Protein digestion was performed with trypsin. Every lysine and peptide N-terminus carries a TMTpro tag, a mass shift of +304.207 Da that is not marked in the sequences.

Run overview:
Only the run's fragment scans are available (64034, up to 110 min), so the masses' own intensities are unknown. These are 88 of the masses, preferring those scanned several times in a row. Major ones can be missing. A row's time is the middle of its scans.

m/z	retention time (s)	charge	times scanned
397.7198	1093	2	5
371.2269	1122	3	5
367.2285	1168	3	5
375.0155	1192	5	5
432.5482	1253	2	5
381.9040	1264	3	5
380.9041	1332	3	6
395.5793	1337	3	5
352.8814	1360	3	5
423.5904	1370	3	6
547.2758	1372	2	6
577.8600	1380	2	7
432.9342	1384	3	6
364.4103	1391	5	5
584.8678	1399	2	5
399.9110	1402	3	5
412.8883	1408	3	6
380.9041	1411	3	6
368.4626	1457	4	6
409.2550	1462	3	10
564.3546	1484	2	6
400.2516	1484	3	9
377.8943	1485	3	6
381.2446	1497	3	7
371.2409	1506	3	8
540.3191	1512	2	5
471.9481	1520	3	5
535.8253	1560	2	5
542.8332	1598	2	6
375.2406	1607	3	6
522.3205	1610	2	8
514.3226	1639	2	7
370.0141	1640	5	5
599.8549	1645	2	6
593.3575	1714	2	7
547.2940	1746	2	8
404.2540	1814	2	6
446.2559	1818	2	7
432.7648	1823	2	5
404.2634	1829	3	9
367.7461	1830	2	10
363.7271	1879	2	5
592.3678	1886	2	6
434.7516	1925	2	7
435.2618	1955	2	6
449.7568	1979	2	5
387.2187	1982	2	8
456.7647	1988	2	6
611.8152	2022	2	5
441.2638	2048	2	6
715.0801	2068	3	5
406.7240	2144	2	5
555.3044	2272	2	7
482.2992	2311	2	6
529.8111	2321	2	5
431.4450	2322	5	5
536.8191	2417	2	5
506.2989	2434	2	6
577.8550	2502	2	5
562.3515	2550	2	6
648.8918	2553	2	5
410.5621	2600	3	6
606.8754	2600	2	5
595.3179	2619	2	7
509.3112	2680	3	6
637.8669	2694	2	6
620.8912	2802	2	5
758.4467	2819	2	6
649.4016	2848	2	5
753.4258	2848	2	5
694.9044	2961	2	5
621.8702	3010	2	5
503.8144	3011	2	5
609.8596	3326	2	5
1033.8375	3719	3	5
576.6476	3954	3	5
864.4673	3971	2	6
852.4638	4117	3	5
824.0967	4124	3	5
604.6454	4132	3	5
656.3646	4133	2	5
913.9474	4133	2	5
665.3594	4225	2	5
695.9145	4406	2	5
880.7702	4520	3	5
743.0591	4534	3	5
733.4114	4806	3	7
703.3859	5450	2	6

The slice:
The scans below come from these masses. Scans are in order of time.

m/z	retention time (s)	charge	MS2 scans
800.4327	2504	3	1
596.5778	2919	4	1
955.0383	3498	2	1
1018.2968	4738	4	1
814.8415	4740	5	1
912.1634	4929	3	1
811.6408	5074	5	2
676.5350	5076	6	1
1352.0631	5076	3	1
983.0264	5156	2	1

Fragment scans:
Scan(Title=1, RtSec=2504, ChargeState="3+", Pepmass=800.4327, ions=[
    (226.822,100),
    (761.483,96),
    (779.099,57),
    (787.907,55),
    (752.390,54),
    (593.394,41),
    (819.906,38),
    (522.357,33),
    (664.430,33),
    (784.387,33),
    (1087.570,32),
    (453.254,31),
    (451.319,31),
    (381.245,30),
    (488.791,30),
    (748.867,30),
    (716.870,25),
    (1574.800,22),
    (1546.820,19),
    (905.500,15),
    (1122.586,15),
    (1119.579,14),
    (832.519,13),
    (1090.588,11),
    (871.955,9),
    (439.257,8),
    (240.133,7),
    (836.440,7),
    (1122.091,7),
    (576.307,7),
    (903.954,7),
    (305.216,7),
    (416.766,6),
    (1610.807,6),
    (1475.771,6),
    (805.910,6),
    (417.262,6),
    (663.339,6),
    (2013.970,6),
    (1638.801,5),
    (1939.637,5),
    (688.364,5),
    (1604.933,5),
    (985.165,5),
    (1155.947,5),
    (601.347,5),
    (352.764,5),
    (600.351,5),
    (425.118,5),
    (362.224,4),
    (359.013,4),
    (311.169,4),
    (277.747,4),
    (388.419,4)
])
Fragment annotation:
240.133,internal AAP
305.216,cleaved tag
311.169,internal AAPA
381.245,y5²⁺
416.766,y6²⁺
451.319,y1
453.254,b5²⁺
522.357,y2
576.307,b7²⁺
593.394,y3
663.339,b9²⁺
664.430,y4
748.867,b12²⁺
761.483,y5
779.099,parent-CH4SO³⁺
784.387,b13²⁺
819.906,b14²⁺
832.519,y6
903.954,b16²⁺
905.500,b5
1574.800,b14-CH4SO
1610.807,a14
1638.801,b14
Candidates, best first: {"VTREDVM(ox)SSGGGAAPAAAK": "99%"}

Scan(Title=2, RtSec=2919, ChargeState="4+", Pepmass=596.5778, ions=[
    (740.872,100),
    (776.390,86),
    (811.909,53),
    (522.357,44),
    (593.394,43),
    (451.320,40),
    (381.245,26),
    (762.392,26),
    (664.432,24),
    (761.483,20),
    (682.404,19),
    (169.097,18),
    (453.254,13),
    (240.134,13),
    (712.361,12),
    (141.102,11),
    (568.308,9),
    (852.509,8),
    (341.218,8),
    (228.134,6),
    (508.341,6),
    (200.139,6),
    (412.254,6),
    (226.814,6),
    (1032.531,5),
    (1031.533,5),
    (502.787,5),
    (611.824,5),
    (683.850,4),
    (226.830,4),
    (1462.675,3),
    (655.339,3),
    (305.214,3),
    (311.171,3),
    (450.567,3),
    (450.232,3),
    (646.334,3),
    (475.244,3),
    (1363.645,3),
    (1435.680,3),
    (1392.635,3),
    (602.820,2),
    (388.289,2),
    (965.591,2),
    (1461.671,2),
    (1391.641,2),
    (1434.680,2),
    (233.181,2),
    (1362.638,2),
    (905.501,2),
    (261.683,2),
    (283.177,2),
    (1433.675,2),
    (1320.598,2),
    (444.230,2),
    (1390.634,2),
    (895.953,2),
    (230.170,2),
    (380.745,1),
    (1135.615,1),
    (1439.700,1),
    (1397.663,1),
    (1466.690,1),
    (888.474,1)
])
Compared with scan 1, this peptide measures about 15.99 Da lighter. Recurring here: that scan's b5, b5²⁺, y1, y2, y3, y4, y5 and y5²⁺. Shifted by that mass, divided by the ion's charge: scan 1's b7²⁺ to 568.308, b9²⁺ to 655.339, b12²⁺ to 740.872, b13²⁺ to 776.390, b14²⁺ to 811.909.
Fragment annotation:
141.102,internal AP-CO
169.097,internal AP
240.134,internal AAP
261.683,y2²⁺
305.214,cleaved tag
311.171,internal AAPA
381.245,y5²⁺
451.320,y1
453.254,b5²⁺
502.787,b6²⁺
522.357,y2
568.308,b7²⁺
593.394,y3
602.820,b8-H2O²⁺
611.824,b8²⁺
646.334,b9-H2O²⁺
655.339,b9²⁺
664.432,y4
683.850,b10²⁺
712.361,b11²⁺
740.872,b12²⁺
761.483,y5
776.390,b13²⁺
811.909,b14²⁺
888.474,b5-NH3
895.953,b16²⁺
905.501,b5
1135.615,b7
Candidates, best first: {"VTREDVMSSGGGAAPAAAK": "99%"}

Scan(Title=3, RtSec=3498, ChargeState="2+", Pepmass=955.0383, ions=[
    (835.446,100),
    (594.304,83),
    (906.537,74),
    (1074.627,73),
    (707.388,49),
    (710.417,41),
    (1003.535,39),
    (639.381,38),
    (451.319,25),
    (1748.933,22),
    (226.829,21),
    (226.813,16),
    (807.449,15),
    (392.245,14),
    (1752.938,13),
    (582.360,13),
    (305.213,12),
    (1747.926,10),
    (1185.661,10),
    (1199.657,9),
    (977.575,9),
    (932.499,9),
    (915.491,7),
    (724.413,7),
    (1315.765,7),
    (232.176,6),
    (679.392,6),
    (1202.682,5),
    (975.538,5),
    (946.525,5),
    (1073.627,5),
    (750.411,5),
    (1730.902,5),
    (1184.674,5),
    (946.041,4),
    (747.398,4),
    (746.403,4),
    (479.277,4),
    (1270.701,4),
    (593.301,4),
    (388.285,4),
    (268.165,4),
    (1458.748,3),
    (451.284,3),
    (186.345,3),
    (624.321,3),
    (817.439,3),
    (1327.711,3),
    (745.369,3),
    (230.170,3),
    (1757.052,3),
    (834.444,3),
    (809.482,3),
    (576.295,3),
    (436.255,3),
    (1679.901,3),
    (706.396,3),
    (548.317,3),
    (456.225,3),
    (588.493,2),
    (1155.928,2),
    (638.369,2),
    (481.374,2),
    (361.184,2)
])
Fragment annotation:
268.165,internal APV
305.213,cleaved tag
392.245,b1
436.255,internal PAPVA
451.284,a2
451.319,y1
456.225,internal PVAGM
479.277,b2
576.295,b3-H2O
582.360,y2
594.304,b3
639.381,y3
679.392,a4
707.388,b4
710.417,y4
750.411,y12-H2O²⁺
807.449,a5
809.482,y5
817.439,b5-H2O
835.446,b5
906.537,y6
932.499,b6
946.525,parent-NH3²⁺
975.538,a7
977.575,y7
1003.535,b7
1074.627,y8
1185.661,y9-NH3
1199.657,b9
1202.682,y9
1270.701,b10
1315.765,y10
1327.711,b11
1458.748,b12
Candidates, best first: {"SSDIQPAPVAGMK": "99%"}

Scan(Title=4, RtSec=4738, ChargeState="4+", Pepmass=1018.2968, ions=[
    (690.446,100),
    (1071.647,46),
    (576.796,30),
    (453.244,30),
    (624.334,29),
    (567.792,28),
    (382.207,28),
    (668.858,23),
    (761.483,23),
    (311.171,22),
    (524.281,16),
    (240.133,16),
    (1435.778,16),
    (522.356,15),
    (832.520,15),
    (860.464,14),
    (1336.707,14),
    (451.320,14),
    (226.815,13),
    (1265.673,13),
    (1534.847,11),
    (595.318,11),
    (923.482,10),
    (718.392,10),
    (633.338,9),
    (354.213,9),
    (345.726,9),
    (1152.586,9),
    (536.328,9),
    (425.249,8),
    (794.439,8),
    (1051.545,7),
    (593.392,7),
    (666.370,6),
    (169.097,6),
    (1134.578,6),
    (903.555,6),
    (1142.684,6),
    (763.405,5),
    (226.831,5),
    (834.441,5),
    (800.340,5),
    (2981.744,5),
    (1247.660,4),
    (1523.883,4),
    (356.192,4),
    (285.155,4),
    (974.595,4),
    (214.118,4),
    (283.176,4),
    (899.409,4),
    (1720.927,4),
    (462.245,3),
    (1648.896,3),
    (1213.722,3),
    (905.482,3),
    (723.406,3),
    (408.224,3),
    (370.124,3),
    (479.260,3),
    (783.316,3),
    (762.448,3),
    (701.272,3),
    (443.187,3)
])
Fragment annotation:
169.097,internal AP
214.118,internal VN
240.133,internal AAP
285.155,internal VNA
311.171,internal AAAP
345.726,y4²⁺
382.207,internal PAAAA
443.187,internal NAQE
451.320,y1
453.244,internal PAAAAA
479.260,internal PAAAAP
522.356,y2
536.328,y9²⁺
593.392,y3
690.446,y4
723.406,b4
761.483,y5
762.448,y15²⁺
794.439,b5
832.520,y6
903.555,y7
905.482,y36⁴⁺
923.482,b6
974.595,y8
1051.545,b7
1071.647,y9
1134.578,b8-H2O
1142.684,y10
1152.586,b8
1213.722,y11
1247.660,b9-H2O
1265.673,b9
1336.707,b10
1435.778,b11
1523.883,y15
1534.847,b12
1648.896,b13
Candidates, best first: {"M(ox)ITGAEQTIAVVNAQEEEVAAAPAAAAAPAAAAPAAK": "99%"}

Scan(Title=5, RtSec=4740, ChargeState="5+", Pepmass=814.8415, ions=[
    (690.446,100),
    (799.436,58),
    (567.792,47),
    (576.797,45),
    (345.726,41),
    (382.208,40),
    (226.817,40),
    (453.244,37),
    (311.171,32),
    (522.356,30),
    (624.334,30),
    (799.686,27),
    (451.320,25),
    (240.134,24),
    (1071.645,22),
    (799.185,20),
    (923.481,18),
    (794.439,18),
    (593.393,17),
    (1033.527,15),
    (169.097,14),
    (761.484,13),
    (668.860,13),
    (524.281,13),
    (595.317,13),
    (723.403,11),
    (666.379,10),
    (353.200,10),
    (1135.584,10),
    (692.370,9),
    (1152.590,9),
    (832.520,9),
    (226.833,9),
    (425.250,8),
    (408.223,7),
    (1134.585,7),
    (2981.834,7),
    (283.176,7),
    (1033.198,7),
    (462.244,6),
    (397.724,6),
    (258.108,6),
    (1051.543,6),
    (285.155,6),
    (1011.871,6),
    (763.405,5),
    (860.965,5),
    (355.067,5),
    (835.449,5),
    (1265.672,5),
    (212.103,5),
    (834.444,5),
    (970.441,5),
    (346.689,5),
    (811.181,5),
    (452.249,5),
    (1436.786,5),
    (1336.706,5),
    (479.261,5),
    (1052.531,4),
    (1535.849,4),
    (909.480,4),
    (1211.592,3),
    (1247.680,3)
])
The same neutral mass as scan 4, in a different charge state and at about the same time. The peaks in common include that scan's y1, y2, y3, y4, y4²⁺, y5, y6 and y9.
Fragment annotation:
240.134,internal AAP
258.108,internal GAE
285.155,internal VNA
311.171,internal AAAP
345.726,y4²⁺
382.208,internal PAAAA
451.320,y1
452.249,b1
453.244,internal PAAAAA
479.261,internal PAAAAP
522.356,y2
593.393,y3
666.379,b3
690.446,y4
723.403,b4
761.484,y5
794.439,b5
832.520,y6
923.481,b6
1033.527,b7-H2O
1051.543,b7
1071.645,y9
1134.585,b8-H2O
1135.584,b8-H2O iso1
1152.590,b8
1265.672,b9
1336.706,b10
Candidates, best first: {"M(ox)ITGAEQTIAVVNAQEEEVAAAPAAAAAPAAAAPAAK": "90%"}

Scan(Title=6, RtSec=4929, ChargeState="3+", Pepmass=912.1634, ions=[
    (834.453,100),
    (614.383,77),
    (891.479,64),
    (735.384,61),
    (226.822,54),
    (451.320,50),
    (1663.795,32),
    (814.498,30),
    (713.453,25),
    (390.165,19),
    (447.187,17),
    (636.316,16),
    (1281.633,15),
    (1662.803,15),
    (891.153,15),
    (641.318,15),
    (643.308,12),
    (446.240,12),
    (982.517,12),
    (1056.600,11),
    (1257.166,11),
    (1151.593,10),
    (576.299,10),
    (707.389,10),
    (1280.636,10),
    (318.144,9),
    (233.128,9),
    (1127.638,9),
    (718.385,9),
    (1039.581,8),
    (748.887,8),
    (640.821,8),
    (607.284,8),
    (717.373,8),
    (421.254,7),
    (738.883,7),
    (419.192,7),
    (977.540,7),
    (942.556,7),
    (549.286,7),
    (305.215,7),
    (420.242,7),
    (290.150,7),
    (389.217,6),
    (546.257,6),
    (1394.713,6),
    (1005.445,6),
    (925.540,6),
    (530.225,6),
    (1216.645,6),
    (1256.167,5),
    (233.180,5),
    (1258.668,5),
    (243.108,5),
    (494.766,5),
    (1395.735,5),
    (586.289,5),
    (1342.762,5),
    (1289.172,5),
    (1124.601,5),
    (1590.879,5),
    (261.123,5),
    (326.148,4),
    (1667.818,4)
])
Fragment annotation:
233.128,internal PY-CO
243.108,internal NQ
261.123,internal PY
305.215,cleaved tag
318.144,internal GPY
390.165,internal PYE
420.242,b1
447.187,internal GPYE
451.320,y1
549.286,b2
614.383,y2
636.316,b3
707.389,a4
713.453,y3
717.373,b4-H2O
735.384,b4
814.498,y4
834.453,b5
891.479,b6
925.540,y5-NH3
942.556,y5
1039.581,y6-NH3
1056.600,y6
1127.638,y7
1151.593,b8
1280.636,b9
1281.633,b9 iso1
Candidates, best first: {"DESVVGPYELTLANQTVYK": "99%"}

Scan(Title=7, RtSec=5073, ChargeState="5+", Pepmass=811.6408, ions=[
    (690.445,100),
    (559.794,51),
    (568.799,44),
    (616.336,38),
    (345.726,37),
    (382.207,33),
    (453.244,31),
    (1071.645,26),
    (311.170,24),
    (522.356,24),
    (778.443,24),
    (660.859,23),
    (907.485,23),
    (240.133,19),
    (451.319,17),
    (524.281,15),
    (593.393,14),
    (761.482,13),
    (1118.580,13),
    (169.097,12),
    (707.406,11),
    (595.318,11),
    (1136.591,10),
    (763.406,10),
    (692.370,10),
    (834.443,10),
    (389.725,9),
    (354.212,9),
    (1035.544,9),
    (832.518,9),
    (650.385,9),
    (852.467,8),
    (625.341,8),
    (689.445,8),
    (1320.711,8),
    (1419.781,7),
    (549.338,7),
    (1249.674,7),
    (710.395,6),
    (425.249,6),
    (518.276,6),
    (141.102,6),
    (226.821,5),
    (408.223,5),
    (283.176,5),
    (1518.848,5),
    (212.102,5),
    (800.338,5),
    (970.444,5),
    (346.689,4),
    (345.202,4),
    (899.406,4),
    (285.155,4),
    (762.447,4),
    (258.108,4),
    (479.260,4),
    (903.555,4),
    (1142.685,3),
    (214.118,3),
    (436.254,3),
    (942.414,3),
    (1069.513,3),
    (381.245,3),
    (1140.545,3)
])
Compared with scan 4, the neutral mass is about 15.99 Da lighter. Shared peaks include scan 4's y4, y4²⁺, y5, y6, y7, y9, y10 and y15²⁺. Moved by the same mass: scan 4's b4 to 707.406, b5 to 778.443, b6 to 907.485, b7 to 1035.544, b8 to 1136.591.
Fragment annotation:
141.102,internal AP-CO
169.097,internal AP
214.118,internal VN
240.133,internal AAP
258.108,internal EQ
285.155,internal VNA
311.170,internal AAAP
345.726,y4²⁺
381.245,y5²⁺
382.207,internal PAAAA
436.254,b1
451.319,y1
453.244,internal PAAAAA
479.260,internal PAAAAP
522.356,y2
549.338,b2
593.393,y3
650.385,b3
690.445,y4
707.406,b4
761.482,y5
762.447,y15²⁺
778.443,b5
832.518,y6
903.555,y7
907.485,b6
1035.544,b7
1071.645,y9
1118.580,b8-H2O
1136.591,b8
1142.685,y10
1249.674,b9
1320.711,b10
1419.781,b11
1518.848,b12
Candidates, best first: {"MITGAEQTIAVVNAQEEEVAAAPAAAAAPAAAAPAAK": "99%"}

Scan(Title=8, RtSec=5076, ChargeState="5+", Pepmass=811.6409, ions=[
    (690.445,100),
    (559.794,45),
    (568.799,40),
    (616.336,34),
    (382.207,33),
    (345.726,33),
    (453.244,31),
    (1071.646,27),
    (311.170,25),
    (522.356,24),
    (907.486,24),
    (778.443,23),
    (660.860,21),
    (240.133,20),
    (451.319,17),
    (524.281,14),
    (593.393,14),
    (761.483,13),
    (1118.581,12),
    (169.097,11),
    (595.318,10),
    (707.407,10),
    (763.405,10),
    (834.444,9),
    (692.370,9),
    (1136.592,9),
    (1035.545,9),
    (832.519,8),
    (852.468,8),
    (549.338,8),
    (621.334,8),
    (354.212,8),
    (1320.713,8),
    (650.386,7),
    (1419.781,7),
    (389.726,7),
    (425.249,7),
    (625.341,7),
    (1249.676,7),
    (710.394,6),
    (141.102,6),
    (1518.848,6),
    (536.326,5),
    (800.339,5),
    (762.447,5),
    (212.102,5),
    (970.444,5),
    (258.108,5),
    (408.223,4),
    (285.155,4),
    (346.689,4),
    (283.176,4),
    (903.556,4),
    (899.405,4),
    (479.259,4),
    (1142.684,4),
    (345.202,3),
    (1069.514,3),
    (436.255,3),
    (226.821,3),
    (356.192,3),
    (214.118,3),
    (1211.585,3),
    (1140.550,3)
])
The same precursor as scan 7 and at about the same time. Recurring here: scan 7's y4, y4²⁺, y5, y6, y7, y9, y10 and y15²⁺.
Fragment annotation:
141.102,internal AP-CO
169.097,internal AP
214.118,internal VN
240.133,internal AAP
258.108,internal EQ
285.155,internal VNA
311.170,internal AAAP
345.726,y4²⁺
382.207,internal PAAAA
436.255,b1
451.319,y1
453.244,internal PAAAAA
479.259,internal PAAAAP
522.356,y2
536.326,y9²⁺
549.338,b2
593.393,y3
650.386,b3
690.445,y4
707.407,b4
761.483,y5
762.447,y15²⁺
778.443,b5
832.519,y6
903.556,y7
907.486,b6
1035.545,b7
1071.646,y9
1118.581,b8-H2O
1136.592,b8
1142.684,y10
1249.676,b9
1320.713,b10
1419.781,b11
1518.848,b12
Candidates, best first: {"MITGAEQTIAVVNAQEEEVAAAPAAAAAPAAAAPAAK": "99%"}

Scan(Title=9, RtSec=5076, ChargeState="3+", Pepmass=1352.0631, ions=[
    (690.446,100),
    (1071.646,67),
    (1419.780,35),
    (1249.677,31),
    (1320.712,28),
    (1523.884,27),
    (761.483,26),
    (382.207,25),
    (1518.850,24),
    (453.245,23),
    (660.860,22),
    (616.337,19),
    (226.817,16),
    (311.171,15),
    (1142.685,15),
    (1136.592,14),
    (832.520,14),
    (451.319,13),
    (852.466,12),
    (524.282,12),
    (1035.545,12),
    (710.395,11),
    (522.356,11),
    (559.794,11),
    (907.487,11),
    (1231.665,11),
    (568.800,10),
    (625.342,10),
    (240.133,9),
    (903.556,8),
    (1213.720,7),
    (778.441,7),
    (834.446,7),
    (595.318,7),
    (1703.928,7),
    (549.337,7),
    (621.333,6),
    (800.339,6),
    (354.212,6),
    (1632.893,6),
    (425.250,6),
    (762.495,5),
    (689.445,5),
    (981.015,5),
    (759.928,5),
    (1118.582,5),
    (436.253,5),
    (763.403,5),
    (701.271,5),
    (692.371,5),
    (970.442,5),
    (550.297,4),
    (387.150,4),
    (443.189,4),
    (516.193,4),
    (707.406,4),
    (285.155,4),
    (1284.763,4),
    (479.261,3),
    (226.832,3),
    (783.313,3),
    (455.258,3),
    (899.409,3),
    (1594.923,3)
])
The same neutral mass as scan 7, in a different charge state and at about the same time. Recurring here: scan 7's y1, y2, y4, y5, y6, y7, y9 and y10.
Fragment annotation:
240.133,internal AAP
285.155,internal VNA
311.171,internal AAAP
382.207,internal PAAAA
387.150,internal QEE
436.253,b1
443.189,internal NAQE
451.319,y1
453.245,internal PAAAAA
479.261,internal PAAAAP
516.193,internal QEEE
522.356,y2
549.337,b2
690.446,y4
707.406,b4
761.483,y5
778.441,b5
832.520,y6
903.556,y7
907.487,b6
1035.545,b7
1071.646,y9
1118.582,b8-H2O
1136.592,b8
1142.685,y10
1213.720,y11
1231.665,b9-H2O
1249.677,b9
1284.763,y12
1320.712,b10
1419.780,b11
1518.850,b12
1523.884,y15
1594.923,y16
1632.893,b13
1703.928,b14
Candidates, best first: {"MITGAEQTIAVVNAQEEEVAAAPAAAAAPAAAAPAAK": "99%"}

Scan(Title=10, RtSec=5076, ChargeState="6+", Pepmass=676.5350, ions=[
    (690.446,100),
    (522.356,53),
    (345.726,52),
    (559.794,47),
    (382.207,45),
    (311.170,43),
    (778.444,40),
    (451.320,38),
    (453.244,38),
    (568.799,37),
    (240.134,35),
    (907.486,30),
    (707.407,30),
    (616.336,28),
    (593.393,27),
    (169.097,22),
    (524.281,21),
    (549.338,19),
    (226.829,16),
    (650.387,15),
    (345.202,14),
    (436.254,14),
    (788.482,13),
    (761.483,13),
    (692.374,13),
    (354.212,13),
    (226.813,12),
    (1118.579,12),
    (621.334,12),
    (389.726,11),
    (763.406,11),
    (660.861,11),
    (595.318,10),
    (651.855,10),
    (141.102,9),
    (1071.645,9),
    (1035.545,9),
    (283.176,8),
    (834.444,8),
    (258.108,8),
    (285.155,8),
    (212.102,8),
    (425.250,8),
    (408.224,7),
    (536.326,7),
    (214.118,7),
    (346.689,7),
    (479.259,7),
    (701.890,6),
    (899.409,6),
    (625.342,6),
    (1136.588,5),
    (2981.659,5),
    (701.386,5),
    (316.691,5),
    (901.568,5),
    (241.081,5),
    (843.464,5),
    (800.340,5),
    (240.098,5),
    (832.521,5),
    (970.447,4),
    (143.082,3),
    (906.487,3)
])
The same neutral mass as scan 9, in a different charge state and at about the same time. Recurring here: scan 9's b7, b8, y1, y2, y4, y5, y6 and y9.
Fragment annotation:
141.102,internal AP-CO
143.082,internal AA
169.097,internal AP
214.118,internal VN
240.098,internal EQ-H2O
240.134,internal AAP
258.108,internal EQ
285.155,internal VNA
311.170,internal AAAP
345.726,y4²⁺
382.207,internal PAAAA
436.254,b1
451.320,y1
453.244,internal PAAAAA
479.259,internal PAAAAP
522.356,y2
536.326,y9²⁺
549.338,b2
593.393,y3
650.387,b3
690.446,y4
707.407,b4
761.483,y5
778.444,b5
832.521,y6
907.486,b6
1035.545,b7
1071.645,y9
1118.579,b8-H2O
1136.588,b8
Candidates, best first: {"MITGAEQTIAVVNAQEEEVAAAPAAAAAPAAAAPAAK": "90%"}

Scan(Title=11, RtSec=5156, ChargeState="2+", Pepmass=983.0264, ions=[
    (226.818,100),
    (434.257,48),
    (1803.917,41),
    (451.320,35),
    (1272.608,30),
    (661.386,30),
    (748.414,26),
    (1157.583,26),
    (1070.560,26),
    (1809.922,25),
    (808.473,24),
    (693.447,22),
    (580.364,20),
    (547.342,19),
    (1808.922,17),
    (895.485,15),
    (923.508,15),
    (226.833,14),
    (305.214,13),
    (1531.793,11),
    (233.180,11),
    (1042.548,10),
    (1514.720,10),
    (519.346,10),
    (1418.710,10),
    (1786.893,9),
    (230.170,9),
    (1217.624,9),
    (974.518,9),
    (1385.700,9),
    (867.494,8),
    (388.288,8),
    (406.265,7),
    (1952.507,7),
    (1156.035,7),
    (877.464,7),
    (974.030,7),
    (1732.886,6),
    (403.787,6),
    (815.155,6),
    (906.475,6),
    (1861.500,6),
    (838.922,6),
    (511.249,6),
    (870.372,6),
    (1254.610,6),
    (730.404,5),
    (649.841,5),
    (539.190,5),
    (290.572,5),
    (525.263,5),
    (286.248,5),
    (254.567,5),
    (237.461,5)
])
Fragment annotation:
305.214,cleaved tag
406.265,a1
434.257,b1
451.320,y1
519.346,a2
547.342,b2
580.364,y2
661.386,b3
693.447,y3
730.404,b4-H2O
748.414,b4
808.473,y4
867.494,a5
877.464,b5-H2O
895.485,b5
906.475,y5-NH3
923.508,y5
974.030,parent-H2O²⁺
974.518,parent-NH3²⁺
1042.548,b6
1070.560,y6
1157.583,b7
1217.624,y7
1254.610,b8-H2O
1272.608,b8
1385.700,b9
1418.710,y9
1514.720,b10
1531.793,y10
Candidates, best first: {"EINSFFDDLEK": "99%"}

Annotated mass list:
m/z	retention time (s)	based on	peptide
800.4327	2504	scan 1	VTREDVM(ox)SSGGGAAPAAAK
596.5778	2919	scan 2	VTREDVMSSGGGAAPAAAK
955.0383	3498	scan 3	SSDIQPAPVAGMK
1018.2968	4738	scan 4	M(ox)ITGAEQTIAVVNAQEEEVAAAPAAAAAPAAAAPAAK
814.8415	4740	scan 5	M(ox)ITGAEQTIAVVNAQEEEVAAAPAAAAAPAAAAPAAK
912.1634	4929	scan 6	DESVVGPYELTLANQTVYK
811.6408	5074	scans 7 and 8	MITGAEQTIAVVNAQEEEVAAAPAAAAAPAAAAPAAK
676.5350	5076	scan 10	MITGAEQTIAVVNAQEEEVAAAPAAAAAPAAAAPAAK
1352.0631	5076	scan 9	MITGAEQTIAVVNAQEEEVAAAPAAAAAPAAAAPAAK
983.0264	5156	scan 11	EINSFFDDLEK